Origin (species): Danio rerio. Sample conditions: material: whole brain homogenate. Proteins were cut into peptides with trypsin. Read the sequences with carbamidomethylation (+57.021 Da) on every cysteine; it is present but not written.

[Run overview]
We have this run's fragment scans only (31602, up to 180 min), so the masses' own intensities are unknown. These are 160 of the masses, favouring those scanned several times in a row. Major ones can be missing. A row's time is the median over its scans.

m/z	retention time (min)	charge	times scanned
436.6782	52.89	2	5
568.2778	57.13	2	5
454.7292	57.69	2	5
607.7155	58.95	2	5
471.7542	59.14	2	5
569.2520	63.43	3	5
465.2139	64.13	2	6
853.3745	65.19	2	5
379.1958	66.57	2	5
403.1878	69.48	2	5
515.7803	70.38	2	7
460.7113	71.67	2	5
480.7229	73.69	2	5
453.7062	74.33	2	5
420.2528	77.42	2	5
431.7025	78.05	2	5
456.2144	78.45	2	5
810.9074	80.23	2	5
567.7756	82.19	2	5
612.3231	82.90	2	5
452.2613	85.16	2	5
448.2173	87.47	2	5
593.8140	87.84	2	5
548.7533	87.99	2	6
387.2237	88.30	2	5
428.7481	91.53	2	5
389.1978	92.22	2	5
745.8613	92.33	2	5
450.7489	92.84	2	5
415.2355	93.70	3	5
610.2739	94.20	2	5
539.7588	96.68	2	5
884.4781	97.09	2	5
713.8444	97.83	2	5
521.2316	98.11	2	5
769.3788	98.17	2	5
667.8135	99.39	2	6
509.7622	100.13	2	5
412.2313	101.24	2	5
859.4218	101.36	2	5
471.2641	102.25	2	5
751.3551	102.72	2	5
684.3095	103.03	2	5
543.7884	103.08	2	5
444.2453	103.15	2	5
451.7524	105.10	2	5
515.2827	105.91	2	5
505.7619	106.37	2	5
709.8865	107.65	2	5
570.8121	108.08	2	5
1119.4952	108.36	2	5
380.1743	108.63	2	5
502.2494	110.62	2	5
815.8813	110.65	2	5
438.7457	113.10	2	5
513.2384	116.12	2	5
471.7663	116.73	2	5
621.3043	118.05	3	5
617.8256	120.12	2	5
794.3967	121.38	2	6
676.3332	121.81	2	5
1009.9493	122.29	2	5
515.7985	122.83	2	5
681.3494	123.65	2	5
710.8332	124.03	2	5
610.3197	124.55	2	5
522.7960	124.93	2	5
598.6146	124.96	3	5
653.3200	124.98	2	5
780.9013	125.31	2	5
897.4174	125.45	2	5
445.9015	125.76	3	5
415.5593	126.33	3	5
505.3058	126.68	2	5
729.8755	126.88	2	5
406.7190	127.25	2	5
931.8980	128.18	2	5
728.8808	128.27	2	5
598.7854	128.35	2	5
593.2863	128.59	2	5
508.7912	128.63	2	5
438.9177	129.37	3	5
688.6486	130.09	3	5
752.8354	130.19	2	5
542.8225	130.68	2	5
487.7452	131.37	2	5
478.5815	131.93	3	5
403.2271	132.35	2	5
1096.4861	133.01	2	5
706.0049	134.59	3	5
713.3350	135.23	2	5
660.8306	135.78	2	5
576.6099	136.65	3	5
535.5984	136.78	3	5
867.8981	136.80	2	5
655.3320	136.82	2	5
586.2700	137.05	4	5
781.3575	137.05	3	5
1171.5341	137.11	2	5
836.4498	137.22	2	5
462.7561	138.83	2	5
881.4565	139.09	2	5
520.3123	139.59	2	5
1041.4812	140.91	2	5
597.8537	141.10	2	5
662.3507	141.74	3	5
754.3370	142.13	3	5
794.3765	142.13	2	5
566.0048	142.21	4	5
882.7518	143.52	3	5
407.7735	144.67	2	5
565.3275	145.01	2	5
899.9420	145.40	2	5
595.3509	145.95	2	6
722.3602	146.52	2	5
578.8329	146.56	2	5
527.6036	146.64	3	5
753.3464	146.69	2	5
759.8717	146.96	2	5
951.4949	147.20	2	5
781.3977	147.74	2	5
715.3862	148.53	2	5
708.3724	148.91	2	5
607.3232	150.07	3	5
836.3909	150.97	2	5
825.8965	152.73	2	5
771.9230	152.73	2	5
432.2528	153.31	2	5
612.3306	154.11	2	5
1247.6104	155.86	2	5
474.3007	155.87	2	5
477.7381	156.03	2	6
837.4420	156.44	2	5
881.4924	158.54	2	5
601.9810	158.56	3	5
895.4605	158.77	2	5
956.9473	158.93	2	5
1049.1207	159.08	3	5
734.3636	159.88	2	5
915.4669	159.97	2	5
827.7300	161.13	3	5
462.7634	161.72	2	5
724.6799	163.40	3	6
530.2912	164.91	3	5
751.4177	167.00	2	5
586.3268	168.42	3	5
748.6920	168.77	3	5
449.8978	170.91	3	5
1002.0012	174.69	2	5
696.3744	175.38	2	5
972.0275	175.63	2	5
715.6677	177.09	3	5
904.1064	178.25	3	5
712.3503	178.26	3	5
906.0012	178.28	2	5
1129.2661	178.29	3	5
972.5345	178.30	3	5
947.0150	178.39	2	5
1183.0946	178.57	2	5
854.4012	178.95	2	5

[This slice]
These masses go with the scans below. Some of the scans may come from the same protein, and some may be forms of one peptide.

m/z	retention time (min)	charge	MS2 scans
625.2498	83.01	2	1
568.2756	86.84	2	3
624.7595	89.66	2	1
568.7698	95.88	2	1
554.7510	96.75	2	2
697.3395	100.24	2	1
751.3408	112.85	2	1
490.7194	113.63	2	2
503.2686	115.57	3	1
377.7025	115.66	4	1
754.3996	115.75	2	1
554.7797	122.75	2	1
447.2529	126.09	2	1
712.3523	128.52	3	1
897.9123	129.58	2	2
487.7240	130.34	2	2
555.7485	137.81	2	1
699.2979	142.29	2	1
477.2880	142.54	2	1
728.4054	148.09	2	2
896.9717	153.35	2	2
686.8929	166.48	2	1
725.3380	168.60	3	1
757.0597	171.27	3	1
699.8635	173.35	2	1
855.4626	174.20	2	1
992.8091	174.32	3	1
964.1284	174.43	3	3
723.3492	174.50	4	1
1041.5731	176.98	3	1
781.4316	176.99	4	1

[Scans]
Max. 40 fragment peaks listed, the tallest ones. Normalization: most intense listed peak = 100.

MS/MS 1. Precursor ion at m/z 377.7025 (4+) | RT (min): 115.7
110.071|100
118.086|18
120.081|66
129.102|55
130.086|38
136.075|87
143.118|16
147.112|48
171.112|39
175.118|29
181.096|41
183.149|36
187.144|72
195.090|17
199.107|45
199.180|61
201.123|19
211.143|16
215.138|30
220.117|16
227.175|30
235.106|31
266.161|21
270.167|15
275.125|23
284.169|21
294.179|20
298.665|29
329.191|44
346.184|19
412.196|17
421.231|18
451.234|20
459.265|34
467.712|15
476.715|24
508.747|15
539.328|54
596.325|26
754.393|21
Proposed sequence: IIPTLEEYQHHK
Reliability: 0.90
Next best: nothing close
Source protein: Heterogeneous nuclear ribonucleoprotein K (hnrnpk, A0A2R8Q139)
Matched peaks: H immonium (110.071), y(1)-H2O+ (129.102), y(1)-NH3+ (130.086), Y immonium (136.075), y(1)+ (147.112), a(2)+ (199.180), b(2)+ (227.175), y(2)-H2O+ (266.161), y(2)+ (284.169), y(6)-H2O++ (412.196), y(3)+ (421.231), y(7)-H2O++ (476.715)

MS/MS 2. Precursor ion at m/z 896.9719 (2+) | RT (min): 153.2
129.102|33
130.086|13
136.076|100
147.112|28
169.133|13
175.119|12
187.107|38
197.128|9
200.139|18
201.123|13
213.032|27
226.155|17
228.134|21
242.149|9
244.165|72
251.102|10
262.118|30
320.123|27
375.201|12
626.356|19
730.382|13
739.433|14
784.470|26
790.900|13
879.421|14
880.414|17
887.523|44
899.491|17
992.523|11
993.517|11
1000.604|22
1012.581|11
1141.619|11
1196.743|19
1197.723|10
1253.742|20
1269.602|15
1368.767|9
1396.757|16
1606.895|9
Proposed sequence: SSYSDGPVITTQVTIPK
Reliability: 0.90
Next best: nothing close
Source protein: Heterogeneous nuclear ribonucleoprotein K (hnrnpk, A0A2R8Q139)
Matched peaks: y(1)-H2O+ (129.102), y(1)-NH3+ (130.086), Y immonium (136.076), y(1)+ (147.112), int(PV-CO) (169.133), int(PV) (197.128), int(QV-CO) (200.139), int(VT) (201.123), y(2)-H2O+ (226.155), int(QV) (228.134), y(2)+ (244.165), int(SY) (251.102), b(3)-H2O+ (320.123), y(8)+ (887.523), y(9)+ (1000.604), y(11)+ (1196.743), y(12)+ (1253.742), y(13)+ (1368.767)

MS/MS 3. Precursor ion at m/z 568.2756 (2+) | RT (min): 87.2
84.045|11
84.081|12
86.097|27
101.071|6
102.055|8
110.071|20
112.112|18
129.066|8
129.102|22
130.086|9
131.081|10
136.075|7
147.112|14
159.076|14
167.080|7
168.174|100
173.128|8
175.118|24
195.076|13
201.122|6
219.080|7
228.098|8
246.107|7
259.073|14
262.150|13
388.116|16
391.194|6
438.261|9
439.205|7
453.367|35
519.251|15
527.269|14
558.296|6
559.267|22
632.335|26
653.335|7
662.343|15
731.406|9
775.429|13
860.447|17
Proposed sequence: QM[Oxidation]EVLQESR
Reliability: 0.99
Next best: nothing close
Source protein: Tubulin-specific chaperone A (tbca, Q7ZV25)
Matched peaks: E-H2O immonium (84.045), L/I immonium (86.097), a(1)+ (101.071), E immonium (102.055), y(1)+ (175.118), b(2)-NH3+ (259.073), y(2)+ (262.150), b(3)-NH3+ (388.116), y(3)+ (391.194), y(4)+ (519.251), prec-H2O++ (559.267), y(5)+ (632.335), y(6)+ (731.406), y(7)+ (860.447)

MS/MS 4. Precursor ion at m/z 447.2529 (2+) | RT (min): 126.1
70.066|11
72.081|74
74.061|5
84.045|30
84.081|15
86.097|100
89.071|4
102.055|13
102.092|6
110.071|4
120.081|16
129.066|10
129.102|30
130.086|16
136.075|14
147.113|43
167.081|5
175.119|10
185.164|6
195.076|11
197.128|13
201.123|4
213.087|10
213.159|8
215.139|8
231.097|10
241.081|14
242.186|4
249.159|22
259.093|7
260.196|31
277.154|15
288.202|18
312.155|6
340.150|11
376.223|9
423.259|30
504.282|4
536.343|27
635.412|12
Proposed sequence: EEVLYIK
Reliability: 0.98
Next best: nothing close
Source protein: Tubulin-specific chaperone A (tbca, Q7ZV25)
Matched peaks: V immonium (72.081), E-H2O immonium (84.045), K-NH3 immonium (84.081), L/I immonium (86.097), a(1)+ (102.055), y(1)-H2O+ (129.102), y(1)-NH3+ (130.086), Y immonium (136.075), y(1)+ (147.113), int(VL-CO) (185.164), int(VL) (213.159), a(2)+ (231.097), b(2)-H2O+ (241.081), y(2)-H2O+ (242.186), int(LY-CO) (249.159), b(2)+ (259.093), y(2)+ (260.196), int(LY) (277.154), b(3)-H2O+ (340.150), int(VLY) (376.223), y(3)+ (423.259), y(4)+ (536.343), y(5)+ (635.412)

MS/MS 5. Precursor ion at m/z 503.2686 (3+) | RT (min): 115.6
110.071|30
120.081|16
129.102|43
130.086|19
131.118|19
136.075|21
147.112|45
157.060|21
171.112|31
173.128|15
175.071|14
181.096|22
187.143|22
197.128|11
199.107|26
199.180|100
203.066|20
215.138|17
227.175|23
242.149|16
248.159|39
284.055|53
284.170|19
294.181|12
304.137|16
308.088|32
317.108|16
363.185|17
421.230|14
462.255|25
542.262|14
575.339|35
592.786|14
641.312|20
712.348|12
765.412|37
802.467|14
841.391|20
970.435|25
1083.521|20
The same neutral mass as scan 1, in a different charge state and at about the same time. Shared peaks include scan 1's b(2)+, y(1)+, y(2)+ and y(3)+.
Proposed sequence: IIPTLEEYQHHK
Reliability: 0.99
Next best: nothing close
Source protein: Heterogeneous nuclear ribonucleoprotein K (hnrnpk, A0A2R8Q139)
Matched peaks: H immonium (110.071), y(1)-H2O+ (129.102), y(1)-NH3+ (130.086), Y immonium (136.075), y(1)+ (147.112), int(PT-CO) (171.112), int(PT-H2O) (181.096), int(TL-CO) (187.143), int(TL-H2O) (197.128), int(PT) (199.107), a(2)+ (199.180), int(TL) (215.138), b(2)+ (227.175), y(2)+ (284.170), y(3)+ (421.230), y(8)++ (542.262), y(9)++ (592.786), y(10)++ (641.312), y(5)+ (712.348), y(6)+ (841.391), y(7)+ (970.435), y(8)+ (1083.521)
Further peaks fit a co-eluting peptide: SDNLLVDTK/2 at m/z 502.77, with b(2)+ (203.066), y(2)+ (248.159), b(3)+ (317.108), y(3)+ (363.185), y(4)+ (462.255), y(5)+ (575.339), y(7)+ (802.467)

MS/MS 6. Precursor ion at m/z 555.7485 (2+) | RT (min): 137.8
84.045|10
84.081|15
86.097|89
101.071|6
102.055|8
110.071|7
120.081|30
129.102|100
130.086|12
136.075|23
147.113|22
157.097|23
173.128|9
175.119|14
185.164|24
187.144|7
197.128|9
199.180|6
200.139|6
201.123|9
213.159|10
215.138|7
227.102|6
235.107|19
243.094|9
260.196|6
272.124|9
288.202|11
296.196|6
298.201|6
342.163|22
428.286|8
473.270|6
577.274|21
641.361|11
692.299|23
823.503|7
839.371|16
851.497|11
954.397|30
Proposed sequence: GVDFDCELR
Reliability: 0.99
Next best: nothing close
Source protein: Heterogeneous nuclear ribonucleoprotein K (hnrnpk, A0A2R8Q139)
Matched peaks: E-H2O immonium (84.045), L/I immonium (86.097), E immonium (102.055), F immonium (120.081), a(2)+ (129.102), b(2)+ (157.097), y(1)+ (175.119), b(3)+ (272.124), y(2)+ (288.202), y(4)+ (577.274), y(5)+ (692.299), y(6)+ (839.371), y(7)+ (954.397)

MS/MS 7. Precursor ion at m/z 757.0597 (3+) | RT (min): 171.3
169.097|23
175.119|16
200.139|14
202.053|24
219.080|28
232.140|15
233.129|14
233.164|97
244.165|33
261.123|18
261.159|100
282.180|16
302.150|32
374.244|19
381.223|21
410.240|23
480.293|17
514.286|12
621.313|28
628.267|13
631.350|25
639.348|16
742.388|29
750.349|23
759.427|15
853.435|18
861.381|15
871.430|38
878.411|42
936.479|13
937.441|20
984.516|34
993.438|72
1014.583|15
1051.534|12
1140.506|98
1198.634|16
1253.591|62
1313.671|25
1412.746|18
Proposed sequence: AM[Oxidation]PALQTQVDTLLEFDVHPK
Reliability: 0.99
Next best: nothing close
Source protein: Clathrin coat assembly protein AP180 (snap91b, A0A286Y9N9)
Matched peaks: b(2)+ (219.080), y(2)+ (244.165), int(PAL) (282.180), y(3)+ (381.223), int(PALQ) (410.240), y(4)+ (480.293), int(PALQTQ) (639.348), y(6)+ (742.388), y(7)+ (871.430), y(8)+ (984.516), y(11)+ (1313.671), y(12)+ (1412.746)

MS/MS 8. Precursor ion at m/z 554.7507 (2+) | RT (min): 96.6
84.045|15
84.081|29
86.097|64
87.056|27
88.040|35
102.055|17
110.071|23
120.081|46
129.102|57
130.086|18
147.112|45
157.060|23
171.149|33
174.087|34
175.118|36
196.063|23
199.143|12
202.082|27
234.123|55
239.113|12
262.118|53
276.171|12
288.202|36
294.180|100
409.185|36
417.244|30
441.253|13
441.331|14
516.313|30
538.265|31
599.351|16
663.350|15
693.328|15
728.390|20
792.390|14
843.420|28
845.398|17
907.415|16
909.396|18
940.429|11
Proposed sequence: NSDEM[Oxidation]VELR
Reliability: 0.99
Next best: nothing close
Source protein: Heterogeneous nuclear ribonucleoprotein K (hnrnpk, A0A2R8Q139)
Matched peaks: E-H2O immonium (84.045), L/I immonium (86.097), a(1)+ (87.056), D immonium (88.040), E immonium (102.055), a(2)+ (174.087), y(1)+ (175.118), b(2)+ (202.082), y(2)+ (288.202), y(3)+ (417.244), y(4)+ (516.313), y(5)-CH4SO+ (599.351), y(5)+ (663.350), y(6)-CH4SO+ (728.390), y(6)+ (792.390), y(7)-CH4SO+ (843.420), y(7)+ (907.415)

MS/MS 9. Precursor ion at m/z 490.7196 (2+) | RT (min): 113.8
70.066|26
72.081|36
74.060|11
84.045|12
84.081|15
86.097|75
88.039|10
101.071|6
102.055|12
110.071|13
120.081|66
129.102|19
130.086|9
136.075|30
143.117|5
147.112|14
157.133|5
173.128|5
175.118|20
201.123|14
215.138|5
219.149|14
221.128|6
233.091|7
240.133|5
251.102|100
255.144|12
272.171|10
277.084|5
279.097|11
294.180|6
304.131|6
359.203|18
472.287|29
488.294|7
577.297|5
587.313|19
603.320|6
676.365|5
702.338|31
Proposed sequence: DYDDISPR
Reliability: 0.99
Next best: nothing close
Source protein: Heterogeneous nuclear ribonucleoprotein K (hnrnpk, A0A2R8Q139)
Matched peaks: P immonium (70.066), L/I immonium (86.097), a(1)+ (88.039), Y immonium (136.075), int(IS-CO) (173.128), y(1)+ (175.118), int(IS) (201.123), a(2)+ (251.102), y(2)-NH3+ (255.144), y(2)+ (272.171), b(2)+ (279.097), y(3)+ (359.203), y(4)+ (472.287), y(5)+ (587.313), y(6)+ (702.338)

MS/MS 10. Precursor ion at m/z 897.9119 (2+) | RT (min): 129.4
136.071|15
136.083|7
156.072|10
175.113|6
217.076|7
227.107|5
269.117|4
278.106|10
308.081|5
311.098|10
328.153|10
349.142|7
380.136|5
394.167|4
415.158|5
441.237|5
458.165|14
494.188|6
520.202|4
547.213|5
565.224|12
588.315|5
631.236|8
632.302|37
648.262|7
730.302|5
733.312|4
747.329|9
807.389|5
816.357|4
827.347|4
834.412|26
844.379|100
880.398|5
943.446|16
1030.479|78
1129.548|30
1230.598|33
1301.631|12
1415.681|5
Proposed sequence: TDYNATVSVPDSSGPER
Reliability: 0.99
Next best: nothing close
Source protein: Heterogeneous nuclear ribonucleoprotein K (hnrnpk, A0A2R8Q139)
Matched peaks: b(4)+ (494.188), b(5)-H2O+ (547.213), b(5)+ (565.224), y(6)+ (632.302), b(6)-H2O+ (648.262), y(7)-NH3+ (730.302), y(7)+ (747.329), y(8)-NH3+ (827.347), y(8)+ (844.379), y(9)+ (943.446), y(10)+ (1030.479), y(11)+ (1129.548), y(12)+ (1230.598), y(13)+ (1301.631), y(14)+ (1415.681)

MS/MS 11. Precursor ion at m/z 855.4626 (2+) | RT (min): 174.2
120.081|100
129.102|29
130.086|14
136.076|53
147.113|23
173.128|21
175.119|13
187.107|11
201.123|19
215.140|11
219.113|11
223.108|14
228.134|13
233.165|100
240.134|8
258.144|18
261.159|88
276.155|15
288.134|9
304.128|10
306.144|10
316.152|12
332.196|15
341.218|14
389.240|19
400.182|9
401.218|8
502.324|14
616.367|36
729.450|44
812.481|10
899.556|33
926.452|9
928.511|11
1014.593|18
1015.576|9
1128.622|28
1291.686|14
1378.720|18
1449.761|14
Proposed sequence: LFASYNDGIINLLEK
Reliability: 0.99
Next best: nothing close
Source protein: Clathrin coat assembly protein AP180 (snap91b, A0A286Y9N9)
Matched peaks: F immonium (120.081), y(1)-H2O+ (129.102), y(1)-NH3+ (130.086), Y immonium (136.076), y(1)+ (147.113), int(FA) (219.113), int(IN) (228.134), a(2)+ (233.165), y(2)-H2O+ (258.144), b(2)+ (261.159), y(2)+ (276.155), int(FAS-H2O) (288.134), int(FAS) (306.144), b(3)+ (332.196), int(IIN) (341.218), y(3)+ (389.240), int(NDGI) (400.182), b(4)-H2O+ (401.218), y(4)+ (502.324), y(5)+ (616.367), y(6)+ (729.450), y(8)+ (899.556), y(10)+ (1128.622), y(11)+ (1291.686), y(12)+ (1378.720), y(13)+ (1449.761)

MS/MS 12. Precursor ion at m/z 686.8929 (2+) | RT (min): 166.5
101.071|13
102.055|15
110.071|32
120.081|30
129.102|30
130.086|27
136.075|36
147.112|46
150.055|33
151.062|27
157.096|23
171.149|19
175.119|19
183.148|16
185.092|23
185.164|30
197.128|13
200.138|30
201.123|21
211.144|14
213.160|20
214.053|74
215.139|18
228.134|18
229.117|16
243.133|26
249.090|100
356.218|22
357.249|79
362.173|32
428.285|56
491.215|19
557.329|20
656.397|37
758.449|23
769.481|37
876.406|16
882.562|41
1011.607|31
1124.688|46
Proposed sequence: TM[Oxidation]LELIVEAPIK
Reliability: 0.99
Next best: nothing close
Source protein: Heterogeneous nuclear ribonucleoprotein K (hnrnpk, A0A2R8Q139)
Matched peaks: E immonium (102.055), y(1)-H2O+ (129.102), y(1)-NH3+ (130.086), y(1)+ (147.112), int(PI-CO) (183.148), b(2)-CH4SO+ (185.092), int(IV-CO) (185.164), int(VE-CO) (201.123), int(PI) (211.144), int(IV) (213.160), int(LE-CO) (215.139), int(VE) (229.117), int(LE) (243.133), b(2)+ (249.090), int(LEL) (356.218), y(3)+ (357.249), b(3)+ (362.173), y(4)+ (428.285), b(4)+ (491.215), y(5)+ (557.329), y(6)+ (656.397), y(7)+ (769.481), y(8)+ (882.562), y(9)+ (1011.607), y(10)+ (1124.688)

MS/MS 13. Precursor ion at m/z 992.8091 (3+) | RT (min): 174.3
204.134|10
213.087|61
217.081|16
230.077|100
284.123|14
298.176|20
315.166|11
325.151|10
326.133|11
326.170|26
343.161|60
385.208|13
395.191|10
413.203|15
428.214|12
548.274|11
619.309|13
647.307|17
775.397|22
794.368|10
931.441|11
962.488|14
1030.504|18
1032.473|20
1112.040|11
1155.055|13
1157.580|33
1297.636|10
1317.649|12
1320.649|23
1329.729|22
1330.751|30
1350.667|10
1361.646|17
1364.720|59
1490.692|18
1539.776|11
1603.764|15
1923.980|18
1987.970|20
Proposed sequence: NDIPDISYAPSSILESLETHM[Oxidation]NSLEGK
Reliability: 0.90
Next best: nothing close
Source protein: Clathrin coat assembly protein AP180 (snap91b, A0A286Y9N9)
Matched peaks: y(2)+ (204.134), b(2)+ (230.077), a(3)+ (315.166), b(3)-H2O+ (325.151), b(3)-NH3+ (326.133), int(DIP) (326.170), b(3)+ (343.161), int(PSSI) (385.208), int(PDIS) (413.203), int(PDISYA) (647.307), y(7)+ (794.368), y(8)+ (931.441), y(9)+ (1032.473), y(21)++ (1155.055), y(12)-CH4SO+ (1297.636), y(24)++ (1317.649), y(12)+ (1361.646), y(13)+ (1490.692), y(14)-CH4SO+ (1539.776), y(14)+ (1603.764), y(18)-CH4SO+ (1923.980), y(18)+ (1987.970)

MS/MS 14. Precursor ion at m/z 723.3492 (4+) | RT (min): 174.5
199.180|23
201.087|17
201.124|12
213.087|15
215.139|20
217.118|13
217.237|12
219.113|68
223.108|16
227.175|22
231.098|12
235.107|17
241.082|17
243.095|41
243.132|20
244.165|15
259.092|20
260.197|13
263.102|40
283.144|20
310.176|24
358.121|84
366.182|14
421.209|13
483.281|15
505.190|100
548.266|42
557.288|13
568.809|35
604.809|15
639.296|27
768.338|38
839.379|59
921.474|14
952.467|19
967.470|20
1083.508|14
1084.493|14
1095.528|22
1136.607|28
Proposed sequence: LAM[Oxidation]AHADLQQLLETEEELAEAEEYK
Reliability: 0.90
Next best: nothing close
Source protein: Tubulin-specific chaperone A (tbca, Q7ZV25)
Matched peaks: y(2)+ (310.176), y(3)-H2O+ (421.209), b(10)++ (548.266), b(11)++ (604.809), y(5)+ (639.296), y(6)+ (768.338), y(7)+ (839.379), y(8)+ (952.467), b(9)+ (967.470), b(10)+ (1095.528)

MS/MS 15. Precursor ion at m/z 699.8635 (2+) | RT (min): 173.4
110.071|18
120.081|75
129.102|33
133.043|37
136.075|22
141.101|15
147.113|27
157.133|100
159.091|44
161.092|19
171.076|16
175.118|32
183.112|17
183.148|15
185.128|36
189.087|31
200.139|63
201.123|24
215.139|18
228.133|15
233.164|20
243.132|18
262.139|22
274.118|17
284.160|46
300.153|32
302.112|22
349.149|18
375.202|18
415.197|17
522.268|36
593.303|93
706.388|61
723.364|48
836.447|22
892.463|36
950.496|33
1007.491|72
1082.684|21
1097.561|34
Proposed sequence: TSLFNLSNFIDK
Reliability: 0.90
Next best: nothing close
Source protein: Clathrin coat assembly protein AP180 (snap91b, A0A286Y9N9)
Matched peaks: F immonium (120.081), y(1)-H2O+ (129.102), y(1)+ (147.113), a(2)+ (161.092), b(2)-H2O+ (171.076), b(2)+ (189.087), y(2)+ (262.139), b(3)-H2O+ (284.160), int(SNF) (349.149), int(LFN) (375.202), y(6)+ (723.364), y(7)+ (836.447), y(8)+ (950.496), y(9)+ (1097.561)

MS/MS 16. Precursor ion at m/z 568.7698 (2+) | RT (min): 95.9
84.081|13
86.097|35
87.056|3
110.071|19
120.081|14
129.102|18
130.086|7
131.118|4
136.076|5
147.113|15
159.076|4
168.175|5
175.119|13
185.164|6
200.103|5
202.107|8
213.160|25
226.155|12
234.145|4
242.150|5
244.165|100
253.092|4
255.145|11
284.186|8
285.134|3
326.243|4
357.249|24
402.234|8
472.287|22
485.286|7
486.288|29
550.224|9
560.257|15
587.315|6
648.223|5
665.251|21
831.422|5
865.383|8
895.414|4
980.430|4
Against scan 9, this peptide measures about 156.10 Da heavier. Shared peaks include that scan's y(1)+, y(4)+ and y(5)+.
Proposed sequence: RDYDDISPR
Reliability: 0.99
Next best: nothing close
Source protein: Heterogeneous nuclear ribonucleoprotein K (hnrnpk, A0A2R8Q139)
Matched peaks: L/I immonium (86.097), Y immonium (136.076), y(1)+ (175.119), y(2)-NH3+ (255.145), y(4)+ (472.287), b(4)+ (550.224), prec-NH3++ (560.257), y(5)+ (587.315), b(5)-NH3+ (648.223), b(5)+ (665.251), y(8)+ (980.430)

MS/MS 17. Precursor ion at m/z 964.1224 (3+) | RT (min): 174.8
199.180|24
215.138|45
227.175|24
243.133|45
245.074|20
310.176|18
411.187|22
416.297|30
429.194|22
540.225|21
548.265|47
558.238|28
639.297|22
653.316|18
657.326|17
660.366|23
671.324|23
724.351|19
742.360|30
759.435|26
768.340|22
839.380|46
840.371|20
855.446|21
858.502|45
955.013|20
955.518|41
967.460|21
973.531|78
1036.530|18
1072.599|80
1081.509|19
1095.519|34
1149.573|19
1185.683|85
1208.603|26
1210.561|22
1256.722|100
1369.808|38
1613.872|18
The same neutral mass as scan 14, at another charge and at about the same time. Recurring here: scan 14's b(9)+, b(10)+, b(10)++, y(2)+, y(5)+, y(6)+ and y(7)+.
Proposed sequence: LAM[Oxidation]AHADLQQLLETEEELAEAEEYK
Reliability: 0.90
Next best: nothing close
Source protein: Tubulin-specific chaperone A (tbca, Q7ZV25)
Matched peaks: y(2)+ (310.176), y(7)-H2O++ (411.187), b(10)++ (548.265), y(5)+ (639.297), y(6)+ (768.340), y(7)+ (839.380), b(9)+ (967.460), y(9)+ (1081.509), b(10)+ (1095.519), b(11)+ (1208.603), y(10)+ (1210.561)
Further peaks fit a co-eluting peptide: ELADELALVDVVEDRLK/2 at m/z 964.03, with b(2)+ (243.133), y(3)+ (416.297), b(4)+ (429.194), b(5)+ (558.238), y(5)+ (660.366), b(6)+ (671.324), b(7)+ (742.360), y(6)+ (759.435), b(8)+ (855.446), y(7)+ (858.502), y(8)+ (973.531), y(9)+ (1072.599), y(10)+ (1185.683), y(11)+ (1256.722), y(12)+ (1369.808), y(14)+ (1613.872)

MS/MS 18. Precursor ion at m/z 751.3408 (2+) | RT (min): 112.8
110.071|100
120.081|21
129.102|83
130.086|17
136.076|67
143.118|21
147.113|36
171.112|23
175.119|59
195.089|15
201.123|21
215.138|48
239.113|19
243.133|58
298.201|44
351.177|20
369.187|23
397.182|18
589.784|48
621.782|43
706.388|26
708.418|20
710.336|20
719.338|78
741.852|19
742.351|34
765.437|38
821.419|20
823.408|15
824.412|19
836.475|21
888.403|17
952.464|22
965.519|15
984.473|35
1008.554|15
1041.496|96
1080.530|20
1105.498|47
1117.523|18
Proposed sequence: TGTHGYDM[Oxidation]STFIR
Reliability: 0.90
Next best: nothing close
Source protein: Clathrin coat assembly protein AP180 (snap91b, A0A286Y9N9)
Matched peaks: H immonium (110.071), F immonium (120.081), Y immonium (136.076), y(1)+ (175.119), a(4)+ (369.187), b(4)+ (397.182), y(10)-CH4SO++ (589.784), y(10)++ (621.782), y(6)-CH4SO+ (706.388), prec-CH4SO++ (719.338), y(7)-CH4SO+ (821.419), y(8)-CH4SO+ (984.473), y(9)-CH4SO+ (1041.496), y(9)+ (1105.498)

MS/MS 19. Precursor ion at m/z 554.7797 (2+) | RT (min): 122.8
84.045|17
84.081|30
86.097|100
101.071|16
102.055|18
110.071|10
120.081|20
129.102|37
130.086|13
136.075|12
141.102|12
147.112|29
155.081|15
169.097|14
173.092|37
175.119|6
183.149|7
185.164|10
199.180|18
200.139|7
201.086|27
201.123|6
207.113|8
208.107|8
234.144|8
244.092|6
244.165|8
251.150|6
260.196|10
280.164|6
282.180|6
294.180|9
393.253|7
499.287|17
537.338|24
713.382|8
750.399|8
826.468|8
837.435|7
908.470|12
Proposed sequence: AEAGDEYLIK
Reliability: 0.90
Next best: nothing close
Source protein: Tubulin-specific chaperone A (tbca, Q7ZV25)
Matched peaks: E-H2O immonium (84.045), K-NH3 immonium (84.081), L/I immonium (86.097), E immonium (102.055), y(1)-H2O+ (129.102), y(1)-NH3+ (130.086), Y immonium (136.075), y(1)+ (147.112), a(2)+ (173.092), b(2)+ (201.086), int(AGD) (244.092), y(2)+ (260.196), y(7)+ (837.435), y(8)+ (908.470)

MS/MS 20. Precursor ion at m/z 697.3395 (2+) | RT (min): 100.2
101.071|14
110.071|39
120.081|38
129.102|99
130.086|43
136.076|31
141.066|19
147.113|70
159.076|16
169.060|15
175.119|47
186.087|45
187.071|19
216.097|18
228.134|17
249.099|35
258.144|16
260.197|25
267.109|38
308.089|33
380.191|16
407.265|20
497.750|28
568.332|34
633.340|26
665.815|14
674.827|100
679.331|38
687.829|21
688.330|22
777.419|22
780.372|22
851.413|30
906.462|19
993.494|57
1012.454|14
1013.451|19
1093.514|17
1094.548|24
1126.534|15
Proposed sequence: ANNTSENQQFLK
Reliability: 0.99
Next best: nothing close
Source protein: MAP kinase-activating death domain protein isoform X1 (madd, A0AC58G4V6)
Matched peaks: Q immonium (101.071), F immonium (120.081), y(1)-H2O+ (129.102), y(1)-NH3+ (130.086), y(1)+ (147.113), b(2)-NH3+ (169.060), b(2)+ (186.087), y(2)+ (260.197), y(3)+ (407.265), prec-H2O++ (688.330), y(6)+ (777.419), y(7)+ (906.462), y(8)+ (993.494), y(9)+ (1094.548)

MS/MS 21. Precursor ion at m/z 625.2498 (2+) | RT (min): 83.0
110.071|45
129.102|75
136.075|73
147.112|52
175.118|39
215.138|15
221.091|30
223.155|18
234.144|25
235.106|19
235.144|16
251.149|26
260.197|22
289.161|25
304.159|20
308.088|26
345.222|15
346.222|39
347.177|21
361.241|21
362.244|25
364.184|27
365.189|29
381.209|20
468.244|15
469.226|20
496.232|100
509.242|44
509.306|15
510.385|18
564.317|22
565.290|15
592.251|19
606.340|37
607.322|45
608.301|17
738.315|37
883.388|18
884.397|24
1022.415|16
Proposed sequence: YGGSM[Oxidation]NDGYGGR
Reliability: 0.90
Next best: nothing close
Source protein: Heterogeneous nuclear ribonucleoprotein K (hnrnpk, A0A2R8Q139)
Matched peaks: Y immonium (136.075), y(1)+ (175.118), b(2)+ (221.091), y(3)+ (289.161), y(5)+ (509.242), y(7)+ (738.315)

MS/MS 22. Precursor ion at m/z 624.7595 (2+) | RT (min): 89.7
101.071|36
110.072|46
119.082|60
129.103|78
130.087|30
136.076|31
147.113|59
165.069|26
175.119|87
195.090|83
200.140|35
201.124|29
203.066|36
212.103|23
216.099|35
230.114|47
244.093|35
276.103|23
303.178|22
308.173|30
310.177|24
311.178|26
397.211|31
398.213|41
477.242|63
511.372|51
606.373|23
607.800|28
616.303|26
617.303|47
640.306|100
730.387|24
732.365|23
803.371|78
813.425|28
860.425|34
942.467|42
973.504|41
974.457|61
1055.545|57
Proposed sequence: SDDQYYSSQR
Reliability: 0.99
Next best: nothing close
Source protein: Heterogeneous nuclear ribonucleoprotein K (hnrnpk, A0A2R8Q139)
Matched peaks: Q immonium (101.071), Y immonium (136.076), y(1)+ (175.119), b(2)+ (203.066), y(2)+ (303.178), y(4)+ (477.242), y(5)+ (640.306), y(6)+ (803.371)
Further peaks fit a co-eluting peptide: GHLENNPALER/2 at m/z 625.32, with b(2)+ (195.090), b(3)+ (308.173), y(7)+ (813.425), y(8)+ (942.467), y(9)+ (1055.545)

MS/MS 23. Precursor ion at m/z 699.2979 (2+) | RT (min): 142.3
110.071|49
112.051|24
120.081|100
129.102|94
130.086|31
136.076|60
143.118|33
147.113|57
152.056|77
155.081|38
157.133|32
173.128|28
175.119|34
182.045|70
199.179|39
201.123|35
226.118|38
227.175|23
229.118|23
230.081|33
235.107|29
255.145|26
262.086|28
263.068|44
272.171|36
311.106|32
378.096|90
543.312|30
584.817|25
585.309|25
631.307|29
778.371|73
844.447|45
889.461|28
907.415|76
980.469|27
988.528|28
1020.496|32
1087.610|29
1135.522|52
Proposed sequence: DM[Oxidation]DLEFEETPR
Reliability: 0.99
Next best: nothing close
Source protein: Pre-mRNA-splicing factor ATP-dependent RNA helicase DHX16 isoform X1 (dhx16, A0AC58HA99)
Matched peaks: F immonium (120.081), y(1)+ (175.119), y(2)-NH3+ (255.145), b(2)+ (263.068), y(2)+ (272.171), b(3)+ (378.096), y(5)+ (631.307), y(6)+ (778.371), y(7)+ (907.415), y(8)+ (1020.496), y(9)+ (1135.522)

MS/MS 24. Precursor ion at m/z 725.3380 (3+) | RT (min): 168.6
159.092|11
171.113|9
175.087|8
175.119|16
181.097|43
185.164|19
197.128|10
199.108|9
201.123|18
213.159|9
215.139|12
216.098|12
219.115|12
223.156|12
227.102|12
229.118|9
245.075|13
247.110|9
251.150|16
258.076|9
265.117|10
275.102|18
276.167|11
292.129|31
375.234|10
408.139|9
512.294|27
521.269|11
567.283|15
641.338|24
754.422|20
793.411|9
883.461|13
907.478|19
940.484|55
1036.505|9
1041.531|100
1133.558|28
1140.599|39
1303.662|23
Proposed sequence: YQTSFDEYVTGEIEHVTR
Reliability: 0.99
Next best: nothing close
Source protein: ATP-dependent 6-phosphofructokinase (pfklb, A0A0R4ID68)
Matched peaks: y(1)+ (175.119), int(VT) (201.123), int(DE) (245.075), b(2)-NH3+ (275.102), y(2)+ (276.167), b(2)+ (292.129), y(3)+ (375.234), int(DEY) (408.139), y(4)+ (512.294), y(9)++ (521.269), y(5)+ (641.338), y(6)+ (754.422), y(7)+ (883.461), y(8)+ (940.484), y(9)+ (1041.531), y(10)+ (1140.599), y(11)+ (1303.662)

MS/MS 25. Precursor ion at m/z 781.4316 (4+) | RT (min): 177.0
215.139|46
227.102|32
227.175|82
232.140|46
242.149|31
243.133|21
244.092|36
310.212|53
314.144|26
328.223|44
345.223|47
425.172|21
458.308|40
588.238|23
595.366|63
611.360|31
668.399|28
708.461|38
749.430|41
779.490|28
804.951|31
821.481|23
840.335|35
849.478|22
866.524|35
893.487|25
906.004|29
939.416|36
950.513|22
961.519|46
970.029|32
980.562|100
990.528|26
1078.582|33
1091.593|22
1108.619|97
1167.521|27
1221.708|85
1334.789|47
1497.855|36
Proposed sequence: IITITGTQDQIQNAQYLLQNSALHLLGR
Reliability: 0.99
Next best: nothing close
Source protein: Heterogeneous nuclear ribonucleoprotein K (hnrnpk, A0A2R8Q139)
Matched peaks: int(IT) (215.139), b(2)+ (227.175), y(2)+ (232.140), int(QI) (242.149), int(QD) (244.092), b(3)-H2O+ (310.212), int(QNA) (314.144), b(3)+ (328.223), y(3)+ (345.223), y(4)+ (458.308), y(5)+ (595.366), y(11)++ (611.360), y(13)++ (749.430), y(7)+ (779.490), y(14)-NH3++ (804.951), y(8)+ (866.524), y(16)++ (906.004), y(17)-NH3++ (961.519), y(17)++ (970.029), y(9)+ (980.562), y(10)-NH3+ (1091.593), y(10)+ (1108.619), y(11)+ (1221.708), y(12)+ (1334.789), y(13)+ (1497.855)

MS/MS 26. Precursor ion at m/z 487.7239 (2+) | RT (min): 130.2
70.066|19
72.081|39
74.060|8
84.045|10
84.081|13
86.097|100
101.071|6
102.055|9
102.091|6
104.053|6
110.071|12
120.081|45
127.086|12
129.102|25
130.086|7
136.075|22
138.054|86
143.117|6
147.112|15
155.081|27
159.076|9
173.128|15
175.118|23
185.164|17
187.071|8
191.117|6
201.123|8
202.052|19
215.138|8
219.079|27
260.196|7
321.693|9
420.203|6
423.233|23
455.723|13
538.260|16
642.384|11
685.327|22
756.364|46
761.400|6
Proposed sequence: AM[Oxidation]AFDFTR
Reliability: 0.99
Next best: nothing close
Source protein: Clathrin coat assembly protein AP180 (snap91b, A0A286Y9N9)
Matched peaks: T immonium (74.060), M immonium (104.053), F immonium (120.081), b(2)-CH4SO+ (155.081), y(1)+ (175.118), b(2)+ (219.079), y(3)+ (423.233), prec-CH4SO++ (455.723), y(4)+ (538.260), y(5)+ (685.327), y(6)+ (756.364)

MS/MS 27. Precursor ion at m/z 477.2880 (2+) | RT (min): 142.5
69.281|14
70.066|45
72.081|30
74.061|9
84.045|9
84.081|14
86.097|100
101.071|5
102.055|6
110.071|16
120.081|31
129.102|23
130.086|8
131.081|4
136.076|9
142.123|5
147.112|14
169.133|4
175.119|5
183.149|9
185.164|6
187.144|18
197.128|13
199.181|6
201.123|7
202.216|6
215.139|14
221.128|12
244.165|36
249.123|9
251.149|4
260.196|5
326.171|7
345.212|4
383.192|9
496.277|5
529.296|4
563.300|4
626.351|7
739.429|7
Proposed sequence: LTLGPIDPK
Reliability: 0.99
Next best: nothing close
Source protein: Monoglyceride lipase isoform X1 (mgll, A0AB32TT74)
Matched peaks: P immonium (70.066), T immonium (74.061), K-NH3 immonium (84.081), L/I immonium (86.097), y(1)-H2O+ (129.102), y(1)-NH3+ (130.086), y(1)+ (147.112), a(2)+ (187.144), b(2)-H2O+ (197.128), b(2)+ (215.139), y(2)+ (244.165), int(PID) (326.171), int(GPID) (383.192), y(6)+ (626.351), y(7)+ (739.429)

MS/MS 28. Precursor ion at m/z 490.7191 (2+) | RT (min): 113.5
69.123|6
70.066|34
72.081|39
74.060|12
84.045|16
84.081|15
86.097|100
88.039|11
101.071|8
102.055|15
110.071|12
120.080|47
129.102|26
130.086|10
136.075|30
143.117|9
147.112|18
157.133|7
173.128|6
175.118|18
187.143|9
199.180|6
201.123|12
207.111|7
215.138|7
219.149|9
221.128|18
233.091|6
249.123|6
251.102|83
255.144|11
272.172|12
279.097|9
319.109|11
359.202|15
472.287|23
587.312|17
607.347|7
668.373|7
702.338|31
Same precursor as scan 9 and at about the same time. Recurring here: scan 9's b(2)+, y(1)+, y(2)+, y(3)+, y(4)+, y(5)+ and y(6)+.
Proposed sequence: DYDDISPR
Reliability: 0.99
Next best: nothing close
Source protein: Heterogeneous nuclear ribonucleoprotein K (hnrnpk, A0A2R8Q139)
Matched peaks: P immonium (70.066), L/I immonium (86.097), a(1)+ (88.039), Y immonium (136.075), int(IS-CO) (173.128), y(1)+ (175.118), int(IS) (201.123), a(2)+ (251.102), y(2)-NH3+ (255.144), y(2)+ (272.172), b(2)+ (279.097), y(3)+ (359.202), y(4)+ (472.287), y(5)+ (587.312), y(6)+ (702.338)

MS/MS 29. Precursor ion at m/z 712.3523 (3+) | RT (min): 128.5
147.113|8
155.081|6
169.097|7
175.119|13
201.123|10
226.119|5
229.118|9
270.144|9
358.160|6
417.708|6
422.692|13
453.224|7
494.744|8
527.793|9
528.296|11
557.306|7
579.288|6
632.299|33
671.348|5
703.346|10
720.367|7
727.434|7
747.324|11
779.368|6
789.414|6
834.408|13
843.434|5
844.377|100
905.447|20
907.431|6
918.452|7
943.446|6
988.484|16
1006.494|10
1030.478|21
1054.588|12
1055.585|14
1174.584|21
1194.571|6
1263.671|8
Against scan 10, the neutral mass is about 340.23 Da heavier. The peaks in common include scan 10's y(6)+, y(7)+, y(8)+, y(9)+ and y(10)+. Shifted by that mass: scan 10's b(4)+ to 834.408 (b(7)+ here), b(5)+ to 905.447 (b(8)+ here).
Proposed sequence: ALRTDYNATVSVPDSSGPER
Reliability: 0.99
Next best: nothing close
Source protein: Heterogeneous nuclear ribonucleoprotein K (hnrnpk, A0A2R8Q139)
Matched peaks: int(GP) (155.081), y(1)+ (175.119), int(TV) (201.123), b(7)++ (417.708), y(8)++ (422.692), b(8)++ (453.224), b(9)-H2O++ (494.744), b(5)+ (557.306), y(6)+ (632.299), b(6)-NH3+ (703.346), b(6)+ (720.367), y(7)+ (747.324), b(7)+ (834.408), y(8)+ (844.377), b(8)+ (905.447), b(18)-H2O++ (907.431), y(9)+ (943.446), b(9)-H2O+ (988.484), b(9)+ (1006.494), y(10)+ (1030.478), b(11)-H2O+ (1174.584)

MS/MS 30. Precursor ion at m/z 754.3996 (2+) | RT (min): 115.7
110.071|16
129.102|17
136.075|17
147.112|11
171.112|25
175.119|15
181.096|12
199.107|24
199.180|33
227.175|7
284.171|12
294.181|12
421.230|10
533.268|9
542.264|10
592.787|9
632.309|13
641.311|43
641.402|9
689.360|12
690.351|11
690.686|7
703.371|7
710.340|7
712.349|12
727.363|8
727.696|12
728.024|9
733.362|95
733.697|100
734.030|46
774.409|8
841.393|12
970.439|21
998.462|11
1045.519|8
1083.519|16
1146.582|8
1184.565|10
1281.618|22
The same neutral mass as scan 5, at another charge and at about the same time. Recurring here: that scan's y(3)+, y(5)+, y(6)+, y(7)+, y(8)+, y(8)++, y(9)++ and y(10)++.
Proposed sequence: IIPTLEEYQHHK
Reliability: 0.99
Next best: nothing close
Source protein: Heterogeneous nuclear ribonucleoprotein K (hnrnpk, A0A2R8Q139)
Matched peaks: H immonium (110.071), y(1)-H2O+ (129.102), Y immonium (136.075), y(1)+ (147.112), a(2)+ (199.180), b(2)+ (227.175), y(2)+ (284.171), y(3)+ (421.230), y(8)++ (542.264), y(9)++ (592.787), y(10)-H2O++ (632.309), y(10)++ (641.311), y(5)+ (712.349), y(6)+ (841.393), y(7)+ (970.439), y(8)+ (1083.519), y(9)+ (1184.565), y(10)+ (1281.618)

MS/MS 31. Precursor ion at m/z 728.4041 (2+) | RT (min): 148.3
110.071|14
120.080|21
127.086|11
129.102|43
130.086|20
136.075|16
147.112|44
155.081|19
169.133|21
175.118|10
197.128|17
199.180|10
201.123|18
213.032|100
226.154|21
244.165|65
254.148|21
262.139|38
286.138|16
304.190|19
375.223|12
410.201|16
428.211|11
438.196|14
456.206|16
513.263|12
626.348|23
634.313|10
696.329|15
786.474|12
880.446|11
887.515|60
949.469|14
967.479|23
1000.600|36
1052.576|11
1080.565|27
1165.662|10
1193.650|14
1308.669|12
Compared with scan 2, the neutral mass is about 337.14 Da lighter. Recurring here: scan 2's y(1)+, y(2)+, y(8)+ and y(9)+.
Proposed sequence: SDGPVITTQVTIPK
Reliability: 0.90
Next best: nothing close
Source protein: Heterogeneous nuclear ribonucleoprotein K (hnrnpk, A0A2R8Q139)
Matched peaks: y(1)-H2O+ (129.102), y(1)-NH3+ (130.086), y(1)+ (147.112), y(2)-H2O+ (226.154), y(2)+ (244.165), int(GPV) (254.148), a(5)+ (428.211), b(5)-H2O+ (438.196), b(5)+ (456.206), y(7)+ (786.474), y(8)+ (887.515), y(9)+ (1000.600)
Further peaks fit a co-eluting peptide: RPPETDLASLIDK/2 at m/z 727.90, with y(2)+ (262.139), y(3)+ (375.223), b(6)+ (696.329), b(8)+ (880.446), b(9)+ (967.479), b(10)+ (1080.565), b(11)+ (1193.650), b(12)+ (1308.669)

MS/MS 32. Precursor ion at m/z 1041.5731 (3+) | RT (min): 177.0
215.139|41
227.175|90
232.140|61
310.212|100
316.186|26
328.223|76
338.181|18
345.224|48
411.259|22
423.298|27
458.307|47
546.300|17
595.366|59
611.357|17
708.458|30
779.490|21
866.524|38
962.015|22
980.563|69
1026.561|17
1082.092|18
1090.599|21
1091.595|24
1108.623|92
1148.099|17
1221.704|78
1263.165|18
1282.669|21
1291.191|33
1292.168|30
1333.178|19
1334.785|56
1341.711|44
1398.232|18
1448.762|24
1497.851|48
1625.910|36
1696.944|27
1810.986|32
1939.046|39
The same neutral mass as scan 25, in a different charge state and at about the same time. The peaks in common include that scan's y(7)+, y(8)+, y(9)+, y(10)+, y(11)+, y(11)++, y(12)+ and y(13)+.
Proposed sequence: IITITGTQDQIQNAQYLLQNSALHLLGR
Reliability: 0.99
Next best: nothing close
Source protein: Heterogeneous nuclear ribonucleoprotein K (hnrnpk, A0A2R8Q139)
Matched peaks: int(IT) (215.139), b(2)+ (227.175), y(2)+ (232.140), b(3)-H2O+ (310.212), int(TIT) (316.186), b(3)+ (328.223), y(3)+ (345.224), b(4)-H2O+ (423.298), y(4)+ (458.307), y(10)-NH3++ (546.300), y(5)+ (595.366), y(11)++ (611.357), y(6)+ (708.458), y(7)+ (779.490), y(8)+ (866.524), y(9)+ (980.563), y(18)++ (1026.561), y(19)-NH3++ (1082.092), y(19)++ (1090.599), y(10)-NH3+ (1091.595), y(10)+ (1108.623), y(20)++ (1148.099), y(11)+ (1221.704), y(23)-NH3++ (1282.669), y(12)+ (1334.785), y(24)++ (1341.711), y(25)++ (1398.232), y(26)++ (1448.762), y(13)+ (1497.851), y(14)+ (1625.910), y(15)+ (1696.944), y(16)+ (1810.986), y(17)+ (1939.046)

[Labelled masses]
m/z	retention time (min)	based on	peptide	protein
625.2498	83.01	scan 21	YGGSM[Oxidation]NDGYGGR	hnrnpk
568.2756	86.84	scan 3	QM[Oxidation]EVLQESR	tbca
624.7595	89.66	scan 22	SDDQYYSSQR	hnrnpk
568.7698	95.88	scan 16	RDYDDISPR	hnrnpk
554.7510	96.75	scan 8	NSDEM[Oxidation]VELR	hnrnpk
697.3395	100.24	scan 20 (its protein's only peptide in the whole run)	ANNTSENQQFLK	madd (rests on one peptide)
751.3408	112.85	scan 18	TGTHGYDM[Oxidation]STFIR	snap91b
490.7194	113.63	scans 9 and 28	DYDDISPR	hnrnpk
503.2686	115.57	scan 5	IIPTLEEYQHHK	hnrnpk
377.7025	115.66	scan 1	IIPTLEEYQHHK	hnrnpk
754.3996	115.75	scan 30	IIPTLEEYQHHK	hnrnpk
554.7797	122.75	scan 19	AEAGDEYLIK	tbca
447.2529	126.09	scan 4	EEVLYIK	tbca
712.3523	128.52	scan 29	ALRTDYNATVSVPDSSGPER	hnrnpk
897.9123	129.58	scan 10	TDYNATVSVPDSSGPER	hnrnpk
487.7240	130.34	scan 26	AM[Oxidation]AFDFTR	snap91b
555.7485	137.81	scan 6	GVDFDCELR	hnrnpk
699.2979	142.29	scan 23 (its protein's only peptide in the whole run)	DM[Oxidation]DLEFEETPR	dhx16 (rests on one peptide)
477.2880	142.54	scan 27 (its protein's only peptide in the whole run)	LTLGPIDPK	mgll (rests on one peptide)
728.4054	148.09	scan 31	SDGPVITTQVTIPK	hnrnpk
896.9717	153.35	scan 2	SSYSDGPVITTQVTIPK	hnrnpk
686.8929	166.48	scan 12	TM[Oxidation]LELIVEAPIK	hnrnpk
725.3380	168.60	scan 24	YQTSFDEYVTGEIEHVTR	pfklb
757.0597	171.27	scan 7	AM[Oxidation]PALQTQVDTLLEFDVHPK	snap91b
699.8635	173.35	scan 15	TSLFNLSNFIDK	snap91b
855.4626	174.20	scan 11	LFASYNDGIINLLEK	snap91b
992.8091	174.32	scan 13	NDIPDISYAPSSILESLETHM[Oxidation]NSLEGK	snap91b
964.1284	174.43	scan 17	LAM[Oxidation]AHADLQQLLETEEELAEAEEYK	tbca
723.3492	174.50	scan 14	LAM[Oxidation]AHADLQQLLETEEELAEAEEYK	tbca
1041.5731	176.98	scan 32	IITITGTQDQIQNAQYLLQNSALHLLGR	hnrnpk
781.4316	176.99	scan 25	IITITGTQDQIQNAQYLLQNSALHLLGR	hnrnpk

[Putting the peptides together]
- Scans 1, 2, 5, 6, 8, 9, 10, 12, 16, 21, 22, 25, 28, 29, 30, 31 and 32: 13 peptides of Heterogeneous nuclear ribonucleoprotein K (hnrnpk, A0A2R8Q139). These scans cover residues 38-46, 67-86, 104-124, 184-195, 259-267, 295-304, 322-350 and 388-415 of its 417 residues.
- Scans 3, 4, 14, 17 and 19: 4 peptides of Tubulin-specific chaperone A (tbca, Q7ZV25). These scans cover residues 22-28, 42-51, 53-61 and 71-95 of its 108 residues.
- Scans 7, 11, 13, 15, 18 and 26: 6 peptides of Clathrin coat assembly protein AP180 (snap91b, A0A286Y9N9). These scans cover residues 101-125, 140-147, 167-186, 207-221 and 262-288 of its 545 residues.